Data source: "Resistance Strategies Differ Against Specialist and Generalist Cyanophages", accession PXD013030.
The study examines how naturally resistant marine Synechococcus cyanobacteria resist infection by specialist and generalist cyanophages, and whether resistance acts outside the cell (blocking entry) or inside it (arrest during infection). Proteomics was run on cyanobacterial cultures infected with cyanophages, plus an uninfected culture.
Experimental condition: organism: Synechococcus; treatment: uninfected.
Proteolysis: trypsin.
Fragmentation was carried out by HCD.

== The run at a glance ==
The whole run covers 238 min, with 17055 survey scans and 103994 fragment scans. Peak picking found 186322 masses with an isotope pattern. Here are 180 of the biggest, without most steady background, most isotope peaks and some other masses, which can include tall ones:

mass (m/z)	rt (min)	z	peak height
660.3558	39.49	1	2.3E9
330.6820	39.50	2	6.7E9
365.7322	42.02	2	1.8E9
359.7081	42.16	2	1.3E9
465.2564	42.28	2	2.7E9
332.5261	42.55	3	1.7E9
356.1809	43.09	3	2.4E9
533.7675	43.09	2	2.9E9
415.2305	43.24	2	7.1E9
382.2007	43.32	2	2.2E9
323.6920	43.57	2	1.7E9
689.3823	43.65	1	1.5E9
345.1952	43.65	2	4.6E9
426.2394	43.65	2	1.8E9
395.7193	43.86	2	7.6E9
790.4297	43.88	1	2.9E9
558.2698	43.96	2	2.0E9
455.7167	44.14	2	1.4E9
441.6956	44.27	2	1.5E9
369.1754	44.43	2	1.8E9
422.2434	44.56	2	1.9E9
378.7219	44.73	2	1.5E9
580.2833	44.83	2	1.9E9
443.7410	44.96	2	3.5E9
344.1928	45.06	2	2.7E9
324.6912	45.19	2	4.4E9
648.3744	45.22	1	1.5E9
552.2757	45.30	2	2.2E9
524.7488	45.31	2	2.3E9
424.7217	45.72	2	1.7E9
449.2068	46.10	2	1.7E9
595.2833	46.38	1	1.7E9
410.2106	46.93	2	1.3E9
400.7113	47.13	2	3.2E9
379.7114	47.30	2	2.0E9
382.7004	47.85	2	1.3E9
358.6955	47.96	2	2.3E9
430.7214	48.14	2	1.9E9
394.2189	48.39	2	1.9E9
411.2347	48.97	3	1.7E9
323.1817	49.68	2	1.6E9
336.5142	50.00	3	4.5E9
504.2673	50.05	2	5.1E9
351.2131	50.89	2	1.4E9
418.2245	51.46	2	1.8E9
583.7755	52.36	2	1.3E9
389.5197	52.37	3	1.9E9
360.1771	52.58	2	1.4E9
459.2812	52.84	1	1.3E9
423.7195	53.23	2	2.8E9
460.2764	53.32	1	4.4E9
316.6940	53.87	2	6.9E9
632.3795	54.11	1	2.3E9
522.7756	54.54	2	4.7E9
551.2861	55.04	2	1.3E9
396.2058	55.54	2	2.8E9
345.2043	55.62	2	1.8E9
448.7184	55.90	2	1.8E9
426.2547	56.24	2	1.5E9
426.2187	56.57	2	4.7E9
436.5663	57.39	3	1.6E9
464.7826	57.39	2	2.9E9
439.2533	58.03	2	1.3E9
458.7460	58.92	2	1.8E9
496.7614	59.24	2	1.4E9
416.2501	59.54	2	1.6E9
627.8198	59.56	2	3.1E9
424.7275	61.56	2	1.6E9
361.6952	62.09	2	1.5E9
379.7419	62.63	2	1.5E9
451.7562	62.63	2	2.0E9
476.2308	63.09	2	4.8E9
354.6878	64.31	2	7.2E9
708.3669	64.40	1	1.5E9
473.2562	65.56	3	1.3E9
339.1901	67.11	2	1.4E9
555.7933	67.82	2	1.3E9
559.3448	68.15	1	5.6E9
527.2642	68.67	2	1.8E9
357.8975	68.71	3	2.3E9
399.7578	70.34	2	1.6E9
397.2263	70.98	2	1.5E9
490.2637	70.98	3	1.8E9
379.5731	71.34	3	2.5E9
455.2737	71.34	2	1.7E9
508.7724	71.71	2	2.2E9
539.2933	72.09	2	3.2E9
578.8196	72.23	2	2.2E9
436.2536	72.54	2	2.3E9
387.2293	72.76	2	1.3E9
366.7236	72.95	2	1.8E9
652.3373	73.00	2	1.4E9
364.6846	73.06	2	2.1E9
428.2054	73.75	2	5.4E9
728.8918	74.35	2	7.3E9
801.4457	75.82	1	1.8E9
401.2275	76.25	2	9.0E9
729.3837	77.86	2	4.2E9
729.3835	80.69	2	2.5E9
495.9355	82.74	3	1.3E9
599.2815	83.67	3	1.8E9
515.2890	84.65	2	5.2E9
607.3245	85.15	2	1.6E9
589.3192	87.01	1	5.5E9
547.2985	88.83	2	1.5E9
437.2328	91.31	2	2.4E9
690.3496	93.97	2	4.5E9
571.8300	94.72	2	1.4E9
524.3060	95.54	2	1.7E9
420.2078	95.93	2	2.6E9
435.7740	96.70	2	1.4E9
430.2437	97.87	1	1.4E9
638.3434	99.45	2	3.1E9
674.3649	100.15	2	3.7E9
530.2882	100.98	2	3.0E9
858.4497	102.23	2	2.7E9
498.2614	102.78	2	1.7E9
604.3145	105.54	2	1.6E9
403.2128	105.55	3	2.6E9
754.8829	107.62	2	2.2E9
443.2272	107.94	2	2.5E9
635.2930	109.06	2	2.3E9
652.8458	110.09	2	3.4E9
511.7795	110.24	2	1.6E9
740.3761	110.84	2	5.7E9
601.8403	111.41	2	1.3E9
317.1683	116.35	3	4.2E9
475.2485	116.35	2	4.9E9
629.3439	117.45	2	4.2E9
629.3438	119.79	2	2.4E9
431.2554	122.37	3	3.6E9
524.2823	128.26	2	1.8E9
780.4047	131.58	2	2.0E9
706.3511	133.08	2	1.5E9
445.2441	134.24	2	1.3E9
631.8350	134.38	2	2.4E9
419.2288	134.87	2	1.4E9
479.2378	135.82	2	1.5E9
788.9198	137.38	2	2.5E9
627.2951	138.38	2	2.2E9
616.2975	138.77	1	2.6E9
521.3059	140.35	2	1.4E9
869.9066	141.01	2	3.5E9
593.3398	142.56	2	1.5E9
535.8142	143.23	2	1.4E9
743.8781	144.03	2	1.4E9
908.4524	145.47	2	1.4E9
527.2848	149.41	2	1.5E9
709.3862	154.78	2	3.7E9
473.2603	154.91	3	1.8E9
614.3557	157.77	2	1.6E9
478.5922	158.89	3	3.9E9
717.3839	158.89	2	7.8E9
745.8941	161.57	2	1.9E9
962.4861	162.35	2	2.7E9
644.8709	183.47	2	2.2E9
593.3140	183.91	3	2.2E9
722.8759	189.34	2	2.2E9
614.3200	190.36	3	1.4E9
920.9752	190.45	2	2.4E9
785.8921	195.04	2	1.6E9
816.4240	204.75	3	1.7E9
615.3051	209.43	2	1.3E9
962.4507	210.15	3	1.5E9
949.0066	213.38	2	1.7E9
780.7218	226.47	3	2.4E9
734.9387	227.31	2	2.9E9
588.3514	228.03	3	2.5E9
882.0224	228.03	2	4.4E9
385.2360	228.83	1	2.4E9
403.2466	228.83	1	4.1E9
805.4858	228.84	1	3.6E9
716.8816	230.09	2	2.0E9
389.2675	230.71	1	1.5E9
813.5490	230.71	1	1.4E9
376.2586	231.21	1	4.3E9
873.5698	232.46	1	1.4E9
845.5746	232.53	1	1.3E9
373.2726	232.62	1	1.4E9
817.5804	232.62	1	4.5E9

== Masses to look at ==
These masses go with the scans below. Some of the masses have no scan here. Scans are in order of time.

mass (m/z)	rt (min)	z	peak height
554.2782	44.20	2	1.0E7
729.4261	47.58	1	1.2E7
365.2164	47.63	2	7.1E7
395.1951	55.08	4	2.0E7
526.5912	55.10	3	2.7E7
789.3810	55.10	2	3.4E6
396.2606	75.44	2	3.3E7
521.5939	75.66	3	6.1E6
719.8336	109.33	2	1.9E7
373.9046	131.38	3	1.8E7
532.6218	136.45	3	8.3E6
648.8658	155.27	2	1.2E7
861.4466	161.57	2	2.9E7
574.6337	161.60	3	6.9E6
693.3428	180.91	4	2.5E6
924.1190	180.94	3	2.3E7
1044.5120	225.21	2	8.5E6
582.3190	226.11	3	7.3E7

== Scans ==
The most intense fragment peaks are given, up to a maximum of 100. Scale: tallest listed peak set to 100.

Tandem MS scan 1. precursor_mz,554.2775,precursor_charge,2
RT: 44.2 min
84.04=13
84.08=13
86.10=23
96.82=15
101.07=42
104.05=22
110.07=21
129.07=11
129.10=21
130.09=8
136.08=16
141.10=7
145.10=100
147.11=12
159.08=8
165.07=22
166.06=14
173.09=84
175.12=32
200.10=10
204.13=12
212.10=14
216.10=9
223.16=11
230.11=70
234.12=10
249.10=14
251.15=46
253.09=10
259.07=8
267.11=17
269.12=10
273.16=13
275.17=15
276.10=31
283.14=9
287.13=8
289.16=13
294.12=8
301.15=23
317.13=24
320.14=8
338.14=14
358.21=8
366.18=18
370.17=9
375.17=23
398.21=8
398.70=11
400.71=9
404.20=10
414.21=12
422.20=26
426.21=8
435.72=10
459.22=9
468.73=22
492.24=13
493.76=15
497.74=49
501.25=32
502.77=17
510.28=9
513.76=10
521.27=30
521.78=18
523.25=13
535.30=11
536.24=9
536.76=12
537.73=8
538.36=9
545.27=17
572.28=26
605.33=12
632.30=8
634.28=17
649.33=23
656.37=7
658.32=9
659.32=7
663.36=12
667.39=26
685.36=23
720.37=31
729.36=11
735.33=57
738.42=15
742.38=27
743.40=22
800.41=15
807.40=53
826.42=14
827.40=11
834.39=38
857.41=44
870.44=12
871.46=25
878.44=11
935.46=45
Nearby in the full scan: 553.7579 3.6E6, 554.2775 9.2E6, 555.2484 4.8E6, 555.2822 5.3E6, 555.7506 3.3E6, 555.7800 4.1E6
Top hit: LHDHLSTER
Estimated probability: 0.90
Assigned peaks:
imm(E-H2O) 84.04
imm(L/I) 86.10
imm(H) 110.07
y1 175.12
a2 223.16
b2 251.15
y2-NH3 287.13
b3 366.18
y4 492.24
y8^2 497.74
parent-H2O^2 545.27
y5 605.33
y6 742.38
y7 857.41
Further peaks fit a co-eluting peptide: M[Oxidation]QVTTEDGGR/2 at m/z 555.25, with b2 276.10, y3 289.16, b3 375.17, y6 634.28, y7 735.33, y8 834.39

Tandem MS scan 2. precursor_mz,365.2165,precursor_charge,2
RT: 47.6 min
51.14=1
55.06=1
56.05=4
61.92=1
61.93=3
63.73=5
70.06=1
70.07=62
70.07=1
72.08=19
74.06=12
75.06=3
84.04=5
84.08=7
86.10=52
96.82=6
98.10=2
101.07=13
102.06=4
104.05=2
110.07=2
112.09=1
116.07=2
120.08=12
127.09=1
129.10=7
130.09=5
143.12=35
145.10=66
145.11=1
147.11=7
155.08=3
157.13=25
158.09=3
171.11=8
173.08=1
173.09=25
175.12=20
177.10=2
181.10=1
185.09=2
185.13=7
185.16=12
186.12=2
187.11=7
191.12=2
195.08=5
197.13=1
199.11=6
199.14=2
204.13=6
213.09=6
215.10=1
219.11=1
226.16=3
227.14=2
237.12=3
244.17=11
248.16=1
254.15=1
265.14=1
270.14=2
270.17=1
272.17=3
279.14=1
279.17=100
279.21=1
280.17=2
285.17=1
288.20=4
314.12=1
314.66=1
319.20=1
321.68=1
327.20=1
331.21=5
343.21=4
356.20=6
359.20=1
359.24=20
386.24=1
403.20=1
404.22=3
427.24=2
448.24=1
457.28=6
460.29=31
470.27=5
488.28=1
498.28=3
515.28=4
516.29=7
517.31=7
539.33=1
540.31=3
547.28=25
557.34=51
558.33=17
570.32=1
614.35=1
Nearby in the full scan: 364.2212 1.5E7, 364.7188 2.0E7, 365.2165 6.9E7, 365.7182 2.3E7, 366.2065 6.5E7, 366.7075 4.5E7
Top hit: TAPTAIR
Estimated probability: 0.95
Assigned peaks:
imm(P) 70.07
a1 74.06
imm(L/I) 86.10
imm(R-NH3) 112.09
a2 145.10
b2-H2O 155.08
int. AI-CO 157.13
y1-NH3 158.09
int. PT-CO 171.11
b2 173.09
y1 175.12
int. PT-H2O 181.10
int. AI 185.13
int. PT 199.11
b3 270.14
y5-H2O^2 270.17
y5^2 279.17
y2 288.20
y3 359.24
y4 460.29
y5-H2O 539.33
y5-NH3 540.31
y5 557.34

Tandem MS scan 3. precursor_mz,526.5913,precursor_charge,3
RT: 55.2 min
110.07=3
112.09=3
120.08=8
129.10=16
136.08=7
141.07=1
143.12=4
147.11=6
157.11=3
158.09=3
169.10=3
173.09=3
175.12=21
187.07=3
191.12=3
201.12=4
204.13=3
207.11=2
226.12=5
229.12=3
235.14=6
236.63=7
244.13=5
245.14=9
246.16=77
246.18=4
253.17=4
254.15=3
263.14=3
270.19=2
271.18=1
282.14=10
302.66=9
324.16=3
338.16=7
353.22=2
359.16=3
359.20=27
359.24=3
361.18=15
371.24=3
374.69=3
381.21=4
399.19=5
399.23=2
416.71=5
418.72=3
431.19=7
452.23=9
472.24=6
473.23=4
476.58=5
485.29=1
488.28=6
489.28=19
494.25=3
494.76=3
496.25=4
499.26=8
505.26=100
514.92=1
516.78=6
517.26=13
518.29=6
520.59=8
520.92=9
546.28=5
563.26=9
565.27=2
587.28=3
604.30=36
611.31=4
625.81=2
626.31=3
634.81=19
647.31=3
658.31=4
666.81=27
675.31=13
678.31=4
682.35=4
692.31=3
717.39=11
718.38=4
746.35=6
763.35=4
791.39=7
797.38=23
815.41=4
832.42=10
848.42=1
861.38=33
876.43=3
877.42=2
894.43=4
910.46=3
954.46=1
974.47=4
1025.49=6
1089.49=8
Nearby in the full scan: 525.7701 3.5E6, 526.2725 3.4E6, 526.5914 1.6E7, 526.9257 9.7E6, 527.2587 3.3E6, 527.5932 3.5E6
Top hit: LREM[Oxidation]EADLDKDAR
Estimated probability: 0.99
Assigned peaks:
imm(R-NH3) 112.09
y1-H2O 157.11
y1-NH3 158.09
y1 175.12
int. AD 187.07
b3-H2O^2 191.12
int. DL-CO 201.12
int. DL 229.12
y4-NH3^2 236.63
int. DK 244.13
y4^2 245.14
y2 246.16
b2-NH3 253.17
b2 270.19
y5^2 302.66
b5^2 338.16
int. DKD 359.16
y6^2 359.20
y3 361.18
a3 371.24
b3 399.23
y7^2 416.71
b7^2 431.19
y8^2 452.23
int. DLDK 472.24
y4 489.28
parent-CH4SO^3 505.26
parent-H2O^3 520.59
parent-NH3^3 520.92
b4 546.28
y5-NH3 587.28
y5 604.30
b5-CH4SO 611.31
a5 647.31
b11^2 666.81
b5 675.31
b6-CH4SO 682.35
y6 717.39
b6 746.35
b7-CH4SO 797.38
y7 832.42
b7 861.38
b8-CH4SO 910.46
b9-CH4SO 1025.49
b9 1089.49

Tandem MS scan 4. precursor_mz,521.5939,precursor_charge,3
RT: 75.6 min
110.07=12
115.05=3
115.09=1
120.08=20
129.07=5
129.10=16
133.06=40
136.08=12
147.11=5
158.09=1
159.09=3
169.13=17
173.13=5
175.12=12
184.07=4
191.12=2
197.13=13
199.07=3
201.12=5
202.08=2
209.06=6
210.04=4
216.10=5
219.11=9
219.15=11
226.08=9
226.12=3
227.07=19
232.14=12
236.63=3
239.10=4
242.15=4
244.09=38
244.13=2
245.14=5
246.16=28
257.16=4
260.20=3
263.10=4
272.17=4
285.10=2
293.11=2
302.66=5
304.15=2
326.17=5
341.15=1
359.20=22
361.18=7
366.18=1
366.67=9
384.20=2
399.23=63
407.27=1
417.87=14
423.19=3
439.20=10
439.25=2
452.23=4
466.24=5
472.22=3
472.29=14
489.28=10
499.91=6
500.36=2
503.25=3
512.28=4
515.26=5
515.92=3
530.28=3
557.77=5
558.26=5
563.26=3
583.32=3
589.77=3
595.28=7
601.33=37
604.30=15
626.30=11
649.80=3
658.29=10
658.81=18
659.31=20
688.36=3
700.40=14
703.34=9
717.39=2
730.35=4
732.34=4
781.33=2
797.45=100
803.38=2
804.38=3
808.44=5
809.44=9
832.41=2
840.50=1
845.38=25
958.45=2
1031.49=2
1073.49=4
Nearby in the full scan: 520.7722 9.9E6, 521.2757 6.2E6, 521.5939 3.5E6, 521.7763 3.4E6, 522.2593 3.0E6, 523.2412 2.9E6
Top hit: LREMEADLDKDAR isolated at M+1
Estimated probability: 0.99
Assigned peaks:
y1-NH3 158.09
y1 175.12
b3-H2O^2 191.12
y4-NH3^2 236.63
y4^2 245.14
y2 246.16
y5^2 302.66
y6^2 359.20
y3 361.18
b3 399.23
b7^2 423.19
y8^2 452.23
y4 489.28
parent-H2O^3 515.26
b4 530.28
y5 604.30
b11-H2O^2 649.80
b11^2 658.81
b5 659.31
y6 717.39
b6 730.35
y7 832.41
b7 845.38
b9 1073.49

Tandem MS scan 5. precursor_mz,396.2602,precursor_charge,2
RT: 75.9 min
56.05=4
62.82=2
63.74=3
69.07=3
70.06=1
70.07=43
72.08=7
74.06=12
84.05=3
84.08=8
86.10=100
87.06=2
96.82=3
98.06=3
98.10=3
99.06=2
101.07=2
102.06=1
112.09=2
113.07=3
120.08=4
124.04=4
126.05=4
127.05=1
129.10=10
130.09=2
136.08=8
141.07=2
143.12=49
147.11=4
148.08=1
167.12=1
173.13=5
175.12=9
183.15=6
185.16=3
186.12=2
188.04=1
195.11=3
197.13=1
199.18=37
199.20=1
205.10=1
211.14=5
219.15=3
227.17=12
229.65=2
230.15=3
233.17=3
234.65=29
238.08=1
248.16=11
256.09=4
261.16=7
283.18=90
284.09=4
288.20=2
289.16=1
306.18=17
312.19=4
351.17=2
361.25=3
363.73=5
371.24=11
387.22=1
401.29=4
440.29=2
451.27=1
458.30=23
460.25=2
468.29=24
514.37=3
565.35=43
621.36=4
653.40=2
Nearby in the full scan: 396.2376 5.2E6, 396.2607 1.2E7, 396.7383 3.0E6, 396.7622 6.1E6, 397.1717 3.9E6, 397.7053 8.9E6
Top hit: ILPPPVR
Estimated probability: 0.30
Also possible: anything else (confidence 0.70)
Assigned peaks:
imm(P) 70.07
imm(V) 72.08
imm(L/I) 86.10
imm(R-NH3) 112.09
int. PP-CO 167.12
y1 175.12
int. LP-CO 183.15
int. PP 195.11
int. PV 197.13
a2 199.18
int. LP 211.14
b2 227.17
y4^2 234.65
y5^2 283.18
y3 371.24
y4-NH3 451.27
y4 468.29
y5 565.35

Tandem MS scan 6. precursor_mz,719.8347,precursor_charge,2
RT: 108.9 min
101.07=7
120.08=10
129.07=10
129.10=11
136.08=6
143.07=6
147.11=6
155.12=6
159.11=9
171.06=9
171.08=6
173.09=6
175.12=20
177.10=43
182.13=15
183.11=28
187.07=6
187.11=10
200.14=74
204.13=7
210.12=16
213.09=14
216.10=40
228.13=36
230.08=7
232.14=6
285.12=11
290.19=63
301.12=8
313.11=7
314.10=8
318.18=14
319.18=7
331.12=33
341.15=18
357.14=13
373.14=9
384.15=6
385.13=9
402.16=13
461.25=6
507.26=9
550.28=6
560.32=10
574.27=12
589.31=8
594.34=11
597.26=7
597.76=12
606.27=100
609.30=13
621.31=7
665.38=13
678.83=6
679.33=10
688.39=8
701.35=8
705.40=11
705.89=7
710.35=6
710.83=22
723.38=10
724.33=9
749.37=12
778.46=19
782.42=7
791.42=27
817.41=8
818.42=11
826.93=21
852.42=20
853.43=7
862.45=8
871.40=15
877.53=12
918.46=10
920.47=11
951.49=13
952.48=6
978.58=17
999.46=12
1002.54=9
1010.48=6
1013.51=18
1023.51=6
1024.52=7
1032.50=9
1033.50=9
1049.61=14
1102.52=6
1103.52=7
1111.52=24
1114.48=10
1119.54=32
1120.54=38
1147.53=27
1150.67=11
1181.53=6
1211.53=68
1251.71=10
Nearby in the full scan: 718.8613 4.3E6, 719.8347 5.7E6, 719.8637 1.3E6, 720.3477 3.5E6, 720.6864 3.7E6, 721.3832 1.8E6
Top hit: QVPDQFDM[Oxidation]SSLR
Estimated probability: 0.99
Assigned peaks:
a1 101.07
imm(F) 120.08
y1 175.12
a2 200.14
b2-H2O 210.12
b2 228.13
int. PDQ 341.15
y10-CH4SO^2 574.27
y10-NH3^2 597.76
y10^2 606.27
y5 609.30
parent-H2O^2 710.83
y6 724.33
y7 871.40
y8 999.46
y9 1114.48
y10-CH4SO 1147.53
y10 1211.53

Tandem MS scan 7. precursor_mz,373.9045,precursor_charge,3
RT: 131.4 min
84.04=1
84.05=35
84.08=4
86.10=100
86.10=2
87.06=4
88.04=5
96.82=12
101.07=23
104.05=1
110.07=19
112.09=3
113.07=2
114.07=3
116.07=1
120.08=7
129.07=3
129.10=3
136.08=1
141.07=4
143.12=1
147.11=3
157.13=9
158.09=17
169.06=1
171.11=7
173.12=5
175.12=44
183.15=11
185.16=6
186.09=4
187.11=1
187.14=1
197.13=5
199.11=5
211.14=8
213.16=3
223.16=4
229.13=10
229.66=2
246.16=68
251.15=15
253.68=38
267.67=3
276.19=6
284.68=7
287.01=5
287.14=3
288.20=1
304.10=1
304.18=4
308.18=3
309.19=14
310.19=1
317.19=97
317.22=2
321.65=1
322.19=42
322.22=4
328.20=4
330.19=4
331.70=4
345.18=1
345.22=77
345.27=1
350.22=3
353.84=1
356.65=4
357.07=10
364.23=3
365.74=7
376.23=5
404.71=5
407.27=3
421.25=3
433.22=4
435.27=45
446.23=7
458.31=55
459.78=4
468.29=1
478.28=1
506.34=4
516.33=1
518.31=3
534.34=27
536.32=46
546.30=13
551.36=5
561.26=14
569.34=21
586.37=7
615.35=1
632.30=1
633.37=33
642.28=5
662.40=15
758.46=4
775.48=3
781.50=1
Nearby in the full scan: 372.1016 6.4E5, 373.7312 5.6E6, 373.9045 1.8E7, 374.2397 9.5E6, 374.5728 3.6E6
Top hit: AIHLVQLVAR
Estimated probability: 0.99
Assigned peaks:
imm(Q-NH3) 84.05
imm(L/I) 86.10
imm(Q) 101.07
imm(H) 110.07
imm(R-NH3) 112.09
int. VA-CO 143.12
a2 157.13
y1-NH3 158.09
int. VA 171.11
y3^2 173.12
y1 175.12
int. LV-CO 185.16
int. LV 213.16
int. IH-CO 223.16
y2-NH3 229.13
y4^2 229.66
y2 246.16
int. IH 251.15
b5^2 267.67
b3-H2O 304.18
b3 322.19
y3-NH3 328.20
b6^2 331.70
y3 345.22
int. HLV 350.22
int. IHL 364.23
a4 407.27
b4 435.27
y4 458.31
y8-NH3^2 459.78
y8^2 468.29
int. HLVQ 478.28
a5 506.34
b5-H2O 516.33
b5 534.34
y5-NH3 569.34
y5 586.37
b6 662.40
b7-NH3 758.46
b7 775.48
y7-NH3 781.50

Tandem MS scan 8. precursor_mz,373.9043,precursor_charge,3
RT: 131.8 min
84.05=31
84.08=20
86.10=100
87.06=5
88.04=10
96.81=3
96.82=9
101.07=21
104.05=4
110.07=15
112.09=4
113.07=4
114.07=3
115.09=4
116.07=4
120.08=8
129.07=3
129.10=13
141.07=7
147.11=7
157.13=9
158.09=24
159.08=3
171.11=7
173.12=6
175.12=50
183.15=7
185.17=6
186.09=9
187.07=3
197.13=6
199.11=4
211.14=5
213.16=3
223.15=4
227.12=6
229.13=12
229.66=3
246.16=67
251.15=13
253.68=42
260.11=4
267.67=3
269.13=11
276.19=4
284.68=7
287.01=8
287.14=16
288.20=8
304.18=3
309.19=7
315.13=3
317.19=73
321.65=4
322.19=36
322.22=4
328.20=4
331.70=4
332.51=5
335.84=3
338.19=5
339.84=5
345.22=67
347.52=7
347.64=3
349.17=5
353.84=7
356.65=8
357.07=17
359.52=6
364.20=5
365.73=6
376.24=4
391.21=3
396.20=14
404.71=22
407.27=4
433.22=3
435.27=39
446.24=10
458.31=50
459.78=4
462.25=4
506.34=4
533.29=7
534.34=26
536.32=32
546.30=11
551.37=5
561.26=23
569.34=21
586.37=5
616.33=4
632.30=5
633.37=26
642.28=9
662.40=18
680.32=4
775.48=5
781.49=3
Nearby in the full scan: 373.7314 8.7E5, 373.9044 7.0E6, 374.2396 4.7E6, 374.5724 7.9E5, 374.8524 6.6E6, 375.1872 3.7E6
Same precursor as scan 7 and at about the same time. Recurring here: that scan's b7, y1, y2, y3, y3^2, y4, y4^2 and y5.
Top hit: AIHLVQLVAR
Estimated probability: 0.99
Assigned peaks:
imm(Q-NH3) 84.05
imm(L/I) 86.10
imm(Q) 101.07
imm(H) 110.07
imm(R-NH3) 112.09
a2 157.13
y1-NH3 158.09
int. VA 171.11
y3^2 173.12
y1 175.12
int. LV-CO 185.17
int. LV 213.16
int. IH-CO 223.15
y2-NH3 229.13
y4^2 229.66
y2 246.16
int. IH 251.15
b5^2 267.67
b3-H2O 304.18
b3 322.19
y3-NH3 328.20
b6^2 331.70
y3 345.22
a4 407.27
b4 435.27
y4 458.31
y8-NH3^2 459.78
a5 506.34
b5 534.34
y5-NH3 569.34
y5 586.37
b6 662.40
b7 775.48
y7-NH3 781.49

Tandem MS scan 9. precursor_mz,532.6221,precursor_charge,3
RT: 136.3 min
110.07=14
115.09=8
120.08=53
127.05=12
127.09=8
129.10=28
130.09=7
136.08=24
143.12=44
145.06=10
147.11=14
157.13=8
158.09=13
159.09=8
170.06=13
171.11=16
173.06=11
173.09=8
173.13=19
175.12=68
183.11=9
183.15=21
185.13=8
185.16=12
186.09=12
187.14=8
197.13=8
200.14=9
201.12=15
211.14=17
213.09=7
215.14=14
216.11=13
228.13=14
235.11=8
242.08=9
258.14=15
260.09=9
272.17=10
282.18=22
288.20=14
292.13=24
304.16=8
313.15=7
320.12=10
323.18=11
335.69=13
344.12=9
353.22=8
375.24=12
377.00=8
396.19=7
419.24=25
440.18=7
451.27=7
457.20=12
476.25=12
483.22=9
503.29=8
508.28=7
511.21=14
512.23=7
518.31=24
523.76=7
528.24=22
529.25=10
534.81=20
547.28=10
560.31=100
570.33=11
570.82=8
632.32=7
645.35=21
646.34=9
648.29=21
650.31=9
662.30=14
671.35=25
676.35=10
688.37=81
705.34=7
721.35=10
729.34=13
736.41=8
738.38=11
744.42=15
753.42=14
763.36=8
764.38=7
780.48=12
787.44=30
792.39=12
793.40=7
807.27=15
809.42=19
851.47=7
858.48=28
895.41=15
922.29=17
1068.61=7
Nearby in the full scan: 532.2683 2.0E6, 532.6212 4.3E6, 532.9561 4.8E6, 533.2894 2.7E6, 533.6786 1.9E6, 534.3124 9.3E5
Top hit: DGGNLAPLAVQGQSLR
Estimated probability: 0.99
Assigned peaks:
a2 145.06
y1-NH3 158.09
b2 173.06
y1 175.12
int. LAP 282.18
y2 288.20
y6-H2O^2 335.69
b4 344.12
int. APLA 353.22
y3 375.24
b5-NH3 440.18
b5 457.20
y4 503.29
b6 528.24
y10^2 534.81
y5 560.31
y11^2 570.33
y6-NH3 671.35
y6 688.37
b8-NH3 721.35
b8 738.38
y7 787.44
b9-NH3 792.39
b9 809.42
y8 858.48
y10 1068.61

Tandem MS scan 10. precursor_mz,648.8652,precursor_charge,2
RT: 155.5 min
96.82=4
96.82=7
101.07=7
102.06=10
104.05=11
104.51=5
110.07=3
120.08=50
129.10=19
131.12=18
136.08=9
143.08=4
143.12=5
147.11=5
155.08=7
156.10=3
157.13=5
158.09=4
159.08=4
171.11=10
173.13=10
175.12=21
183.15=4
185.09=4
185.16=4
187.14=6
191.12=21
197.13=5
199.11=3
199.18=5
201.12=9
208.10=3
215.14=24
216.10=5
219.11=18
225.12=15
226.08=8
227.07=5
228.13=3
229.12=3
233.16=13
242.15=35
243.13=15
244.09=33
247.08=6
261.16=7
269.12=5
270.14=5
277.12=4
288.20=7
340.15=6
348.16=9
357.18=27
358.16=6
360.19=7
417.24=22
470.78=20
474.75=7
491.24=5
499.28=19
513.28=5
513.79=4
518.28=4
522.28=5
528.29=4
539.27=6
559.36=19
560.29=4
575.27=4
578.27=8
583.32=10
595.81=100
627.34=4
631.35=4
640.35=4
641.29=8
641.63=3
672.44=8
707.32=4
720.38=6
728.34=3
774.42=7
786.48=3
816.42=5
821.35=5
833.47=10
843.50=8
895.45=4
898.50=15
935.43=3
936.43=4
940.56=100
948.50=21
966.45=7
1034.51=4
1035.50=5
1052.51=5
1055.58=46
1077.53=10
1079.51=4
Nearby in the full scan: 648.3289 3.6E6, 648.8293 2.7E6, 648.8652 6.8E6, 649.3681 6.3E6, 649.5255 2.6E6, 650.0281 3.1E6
Top hit: IQDPGNLGTLLR
Estimated probability: 0.99
Assigned peaks:
imm(Q) 101.07
y1-NH3 158.09
y1 175.12
b2-NH3 225.12
b2 242.15
int. PGN 269.12
y2 288.20
b3-NH3 340.15
b3 357.18
y9^2 470.78
y10^2 528.29
y5 559.36
y11-H2O^2 583.32
parent-NH3^2 640.35
y6 672.44
y7 786.48
y8 843.50
y9 940.56
y10 1055.58

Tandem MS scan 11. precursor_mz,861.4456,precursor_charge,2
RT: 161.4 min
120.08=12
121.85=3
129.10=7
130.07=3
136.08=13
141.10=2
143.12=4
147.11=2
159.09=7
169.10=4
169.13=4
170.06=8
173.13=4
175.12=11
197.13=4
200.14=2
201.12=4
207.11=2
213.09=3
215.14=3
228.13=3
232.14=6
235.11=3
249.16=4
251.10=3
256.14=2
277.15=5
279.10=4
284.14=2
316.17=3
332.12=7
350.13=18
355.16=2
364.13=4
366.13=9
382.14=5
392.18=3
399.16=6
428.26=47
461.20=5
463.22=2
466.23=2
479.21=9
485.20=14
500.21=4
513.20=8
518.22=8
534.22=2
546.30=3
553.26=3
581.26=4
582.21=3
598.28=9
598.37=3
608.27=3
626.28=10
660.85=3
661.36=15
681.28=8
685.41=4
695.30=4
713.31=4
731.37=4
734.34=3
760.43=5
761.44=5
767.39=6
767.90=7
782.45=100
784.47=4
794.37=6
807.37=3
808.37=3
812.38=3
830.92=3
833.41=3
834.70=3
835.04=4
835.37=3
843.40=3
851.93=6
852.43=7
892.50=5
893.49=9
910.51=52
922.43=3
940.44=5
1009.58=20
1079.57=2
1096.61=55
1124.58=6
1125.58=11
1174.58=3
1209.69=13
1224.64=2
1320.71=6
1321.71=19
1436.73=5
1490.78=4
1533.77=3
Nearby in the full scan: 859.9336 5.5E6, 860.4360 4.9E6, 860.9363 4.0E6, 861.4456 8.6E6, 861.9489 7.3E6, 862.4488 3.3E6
Top hit: FSDYLSVQPSGIPVGR
Estimated probability: 0.99
Assigned peaks:
imm(F) 120.08
imm(Y) 136.08
int. PV-CO 169.13
int. LS-CO 173.13
y1 175.12
int. PV 197.13
int. VQ-CO 200.14
int. LS 201.12
a2 207.11
int. VQ 228.13
y2 232.14
b2 235.11
int. YL-CO 249.16
int. DY-CO 251.10
int. YL 277.15
int. DY 279.10
b3-H2O 332.12
b3 350.13
int. SDY 366.13
int. DYL 392.18
y4 428.26
int. SDYL 479.21
a4 485.20
b4 513.20
a5 598.28
y6 598.37
b5-H2O 608.27
b5 626.28
b6-H2O 695.30
b6 713.31
y8 782.45
b7-H2O 794.37
b7 812.38
y9-H2O 892.50
y9-NH3 893.49
y9 910.51
b8-H2O 922.43
b8 940.44
y10 1009.58
y11-NH3 1079.57
y11 1096.61
y12 1209.69

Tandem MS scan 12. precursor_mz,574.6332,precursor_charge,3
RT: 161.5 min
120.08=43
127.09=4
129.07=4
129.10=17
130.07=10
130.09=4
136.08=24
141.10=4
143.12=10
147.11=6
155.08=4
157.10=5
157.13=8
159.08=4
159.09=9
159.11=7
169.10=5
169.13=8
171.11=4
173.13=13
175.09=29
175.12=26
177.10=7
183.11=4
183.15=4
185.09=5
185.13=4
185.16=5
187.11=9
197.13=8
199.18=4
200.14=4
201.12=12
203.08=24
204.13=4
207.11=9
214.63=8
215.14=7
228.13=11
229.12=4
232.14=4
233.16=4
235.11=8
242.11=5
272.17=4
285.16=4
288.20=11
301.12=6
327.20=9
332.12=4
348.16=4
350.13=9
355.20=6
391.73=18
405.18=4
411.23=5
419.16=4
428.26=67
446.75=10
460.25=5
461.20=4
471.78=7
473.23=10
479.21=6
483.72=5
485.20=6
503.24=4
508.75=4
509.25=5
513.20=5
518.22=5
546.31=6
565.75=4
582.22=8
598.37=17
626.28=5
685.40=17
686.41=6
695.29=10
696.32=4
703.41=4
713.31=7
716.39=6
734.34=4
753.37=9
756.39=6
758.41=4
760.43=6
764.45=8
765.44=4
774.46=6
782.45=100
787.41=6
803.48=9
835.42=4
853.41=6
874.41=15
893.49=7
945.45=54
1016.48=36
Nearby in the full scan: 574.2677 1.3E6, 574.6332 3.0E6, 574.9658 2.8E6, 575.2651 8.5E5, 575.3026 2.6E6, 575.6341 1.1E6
The same neutral mass as scan 11, at another charge and at about the same time. The peaks in common include scan 11's b4, b5, b6, y1, y2, y4, y6 and y8.
Top hit: FSDYLSVQPSGIPVGR
Estimated probability: 0.99
Assigned peaks:
imm(F) 120.08
int. VG-CO 129.10
imm(Y) 136.08
int. GI-CO 143.12
int. VG 157.10
int. SV-CO 159.11
int. SV-H2O 169.10
int. PV-CO 169.13
int. GI 171.11
int. LS-CO 173.13
y1 175.12
int. LS-H2O 183.11
int. PS 185.09
int. SV 187.11
int. PV 197.13
int. VQ-CO 200.14
int. LS 201.12
a2 207.11
y4^2 214.63
int. VQ 228.13
y2 232.14
b2 235.11
int. PSG 242.11
b3-H2O 332.12
b3 350.13
int. PSGI 355.20
y8^2 391.73
y4-NH3 411.23
y4 428.26
y9-H2O^2 446.75
int. SDYL 479.21
a4 485.20
b4 513.20
y6 598.37
b5 626.28
y7 685.40
b6 713.31
y8-H2O 764.45
y8 782.45

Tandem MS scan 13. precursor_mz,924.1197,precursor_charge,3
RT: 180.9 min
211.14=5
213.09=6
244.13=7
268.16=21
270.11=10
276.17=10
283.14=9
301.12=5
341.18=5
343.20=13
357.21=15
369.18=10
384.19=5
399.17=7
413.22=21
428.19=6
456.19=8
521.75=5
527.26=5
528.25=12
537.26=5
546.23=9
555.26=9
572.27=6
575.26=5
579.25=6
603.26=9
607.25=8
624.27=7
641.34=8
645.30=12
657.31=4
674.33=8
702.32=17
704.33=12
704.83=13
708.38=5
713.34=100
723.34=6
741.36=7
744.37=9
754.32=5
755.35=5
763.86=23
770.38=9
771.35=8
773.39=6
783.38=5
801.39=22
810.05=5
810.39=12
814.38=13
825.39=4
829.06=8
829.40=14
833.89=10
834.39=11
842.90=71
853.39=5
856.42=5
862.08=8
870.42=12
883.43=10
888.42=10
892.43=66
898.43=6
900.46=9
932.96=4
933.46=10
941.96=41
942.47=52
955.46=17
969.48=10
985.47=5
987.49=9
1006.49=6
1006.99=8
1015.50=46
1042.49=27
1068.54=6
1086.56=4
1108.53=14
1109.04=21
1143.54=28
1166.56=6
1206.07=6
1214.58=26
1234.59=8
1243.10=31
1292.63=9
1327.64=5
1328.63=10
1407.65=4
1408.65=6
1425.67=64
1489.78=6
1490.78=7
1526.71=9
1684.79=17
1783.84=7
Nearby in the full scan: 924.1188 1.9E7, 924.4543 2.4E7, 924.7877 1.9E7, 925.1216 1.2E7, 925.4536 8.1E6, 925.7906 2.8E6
Top hit: VSVGPDWFVVGTTPGQTSGQELDHTR
Estimated probability: 0.99
Assigned peaks:
int. PD 213.09
int. SVG 244.13
b3-H2O 268.16
int. GPD 270.11
y2 276.17
int. PGQ 283.14
int. SVGP 341.18
b4 343.20
int. VVGT 357.21
int. VGPD 369.18
int. TPGQ 384.19
int. PDW 399.17
y3 413.22
int. GPDW 456.19
y9^2 521.75
y4 528.25
int. PDWF 546.23
y10^2 572.27
y5 641.34
int. PDWFV 645.30
y13-H2O^2 704.33
y13-NH3^2 704.83
y13^2 713.34
b7-H2O 723.34
b7 741.36
int. PDWFVV 744.37
y14-NH3^2 755.35
y14^2 763.86
y6 770.38
y15^2 814.38
y23^3 829.06
y23^3 iso1 829.40
y16-H2O^2 833.89
y16-H2O^2 iso1 834.39
y16^2 842.90
y24^3 862.08
b8-H2O 870.42
y17-H2O^2 883.43
b8 888.42
y17^2 892.43
y7 898.43
y18-H2O^2 932.96
y18-NH3^2 933.46
y18^2 941.96
y18^2 iso1 942.47
y8 955.46
b9-H2O 969.48
b9 987.49
y19-H2O^2 1006.49
y19-NH3^2 1006.99
y19^2 1015.50
y9 1042.49
b10-H2O 1068.54
b10 1086.56
y20^2 1108.53
y20^2 iso1 1109.04
y10 1143.54
y22-NH3^2 1206.07
y22^2 1214.58
y23^2 1243.10
y24^2 1292.63
y12 1328.63
y13-H2O 1407.65
y13-NH3 1408.65
y13 1425.67
y14 1526.71
y16 1684.79
y17 1783.84

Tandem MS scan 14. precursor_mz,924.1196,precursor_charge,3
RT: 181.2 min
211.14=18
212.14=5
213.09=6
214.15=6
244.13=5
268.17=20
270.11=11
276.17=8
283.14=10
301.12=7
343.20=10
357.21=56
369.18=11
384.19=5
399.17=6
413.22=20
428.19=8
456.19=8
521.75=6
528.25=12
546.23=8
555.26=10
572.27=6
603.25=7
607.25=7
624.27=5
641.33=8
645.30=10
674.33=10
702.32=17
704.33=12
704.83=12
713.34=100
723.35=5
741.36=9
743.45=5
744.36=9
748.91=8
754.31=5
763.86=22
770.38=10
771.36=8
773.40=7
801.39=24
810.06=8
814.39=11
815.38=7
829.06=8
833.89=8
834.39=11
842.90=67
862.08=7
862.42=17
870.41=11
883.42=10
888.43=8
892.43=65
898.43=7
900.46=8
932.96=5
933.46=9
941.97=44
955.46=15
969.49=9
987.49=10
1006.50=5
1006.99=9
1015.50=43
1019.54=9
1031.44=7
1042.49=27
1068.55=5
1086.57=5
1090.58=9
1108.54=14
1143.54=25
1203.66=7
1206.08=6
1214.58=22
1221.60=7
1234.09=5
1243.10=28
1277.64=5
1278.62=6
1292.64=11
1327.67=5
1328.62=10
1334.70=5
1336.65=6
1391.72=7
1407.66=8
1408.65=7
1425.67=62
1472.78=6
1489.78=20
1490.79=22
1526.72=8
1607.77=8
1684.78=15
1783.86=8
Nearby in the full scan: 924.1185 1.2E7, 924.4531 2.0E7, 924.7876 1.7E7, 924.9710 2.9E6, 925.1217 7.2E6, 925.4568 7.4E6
The same precursor as scan 13 and at about the same time. Shared peaks include that scan's y17^2, y18^2, y19^2, y20^2, y22^2, y23^2, y23^3 and y24^3.
Top hit: VSVGPDWFVVGTTPGQTSGQELDHTR
Estimated probability: 0.99
Assigned peaks:
int. PD 213.09
int. SVG 244.13
b3-H2O 268.17
int. GPD 270.11
y2 276.17
int. PGQ 283.14
b4 343.20
int. VVGT 357.21
int. VGPD 369.18
int. TPGQ 384.19
int. PDW 399.17
y3 413.22
int. GPDW 456.19
y9^2 521.75
y4 528.25
int. PDWF 546.23
y10^2 572.27
y5 641.33
int. PDWFV 645.30
y13-H2O^2 704.33
y13-NH3^2 704.83
y13^2 713.34
b7-H2O 723.35
b7 741.36
y14^2 763.86
y6 770.38
y15^2 814.39
y23^3 829.06
y16-H2O^2 833.89
y16-NH3^2 834.39
y16^2 842.90
y24^3 862.08
y24^3 iso1 862.42
b8-H2O 870.41
y17-H2O^2 883.42
b8 888.43
y17^2 892.43
y7 898.43
y18-H2O^2 932.96
y18-NH3^2 933.46
y18^2 941.97
y8 955.46
b9-H2O 969.49
b9 987.49
y19-H2O^2 1006.50
y19-NH3^2 1006.99
y19^2 1015.50
y9 1042.49
b10-H2O 1068.55
b10 1086.57
y20^2 1108.54
y10 1143.54
y22^2 1214.58
y23-H2O^2 1234.09
y23^2 1243.10
b13-H2O 1327.67
y12 1328.62
y13-H2O 1407.66
y13-NH3 1408.65
y13 1425.67
y14 1526.72
y16 1684.78
y17 1783.86

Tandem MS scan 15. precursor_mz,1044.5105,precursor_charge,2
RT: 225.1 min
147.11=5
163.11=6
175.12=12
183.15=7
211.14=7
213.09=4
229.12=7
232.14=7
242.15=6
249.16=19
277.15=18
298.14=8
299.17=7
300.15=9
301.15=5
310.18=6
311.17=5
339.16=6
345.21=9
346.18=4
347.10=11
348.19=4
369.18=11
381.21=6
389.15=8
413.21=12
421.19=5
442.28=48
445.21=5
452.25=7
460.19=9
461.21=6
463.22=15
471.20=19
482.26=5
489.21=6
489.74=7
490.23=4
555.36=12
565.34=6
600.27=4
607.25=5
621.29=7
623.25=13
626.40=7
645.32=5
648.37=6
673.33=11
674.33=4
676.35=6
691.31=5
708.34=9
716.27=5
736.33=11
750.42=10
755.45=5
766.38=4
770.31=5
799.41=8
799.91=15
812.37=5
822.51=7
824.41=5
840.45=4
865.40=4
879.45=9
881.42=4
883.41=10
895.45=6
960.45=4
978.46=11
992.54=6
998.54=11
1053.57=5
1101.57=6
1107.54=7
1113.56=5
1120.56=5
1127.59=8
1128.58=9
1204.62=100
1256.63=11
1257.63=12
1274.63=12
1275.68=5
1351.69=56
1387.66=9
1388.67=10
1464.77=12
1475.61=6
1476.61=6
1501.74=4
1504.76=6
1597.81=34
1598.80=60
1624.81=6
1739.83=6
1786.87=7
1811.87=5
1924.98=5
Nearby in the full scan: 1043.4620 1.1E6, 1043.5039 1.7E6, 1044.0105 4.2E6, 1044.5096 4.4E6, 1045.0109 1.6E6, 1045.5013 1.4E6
Top hit: GSGVGMPLMEEGWEALPIGR isolated at M+2
Estimated probability: 0.99
Assigned peaks:
y1 175.12
y2 232.14
b4 301.15
y4 442.28
a6 461.21
b6-H2O 471.20
b6 489.21
y5 555.36
int. PLMEE 600.27
y6 626.40
y7 755.45
y14^2 799.41
y14^2 iso1 799.91
b9-H2O 812.37
y9 998.54
y10 1127.59
y11 1256.63
y11 iso1 1257.63
y12 1387.66
y12 iso1 1388.67
y14 1597.81
y14 iso1 1598.80

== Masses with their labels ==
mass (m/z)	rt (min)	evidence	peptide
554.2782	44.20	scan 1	LHDHLSTER
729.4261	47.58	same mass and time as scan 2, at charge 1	TAPTAIR
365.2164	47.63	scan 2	TAPTAIR
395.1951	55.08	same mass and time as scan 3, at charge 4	LREM[Oxidation]EADLDKDAR
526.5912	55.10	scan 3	LREM[Oxidation]EADLDKDAR
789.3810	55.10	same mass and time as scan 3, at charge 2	LREM[Oxidation]EADLDKDAR
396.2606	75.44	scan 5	ILPPPVR (only a guess)
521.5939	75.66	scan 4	LREMEADLDKDAR isolated at M+1
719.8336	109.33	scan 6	QVPDQFDM[Oxidation]SSLR
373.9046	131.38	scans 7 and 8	AIHLVQLVAR
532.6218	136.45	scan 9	DGGNLAPLAVQGQSLR
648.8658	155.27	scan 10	IQDPGNLGTLLR
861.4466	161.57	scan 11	FSDYLSVQPSGIPVGR
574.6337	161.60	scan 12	FSDYLSVQPSGIPVGR
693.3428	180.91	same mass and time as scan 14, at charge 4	VSVGPDWFVVGTTPGQTSGQELDHTR
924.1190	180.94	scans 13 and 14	VSVGPDWFVVGTTPGQTSGQELDHTR
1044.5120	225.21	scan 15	GSGVGMPLMEEGWEALPIGR isolated at M+2
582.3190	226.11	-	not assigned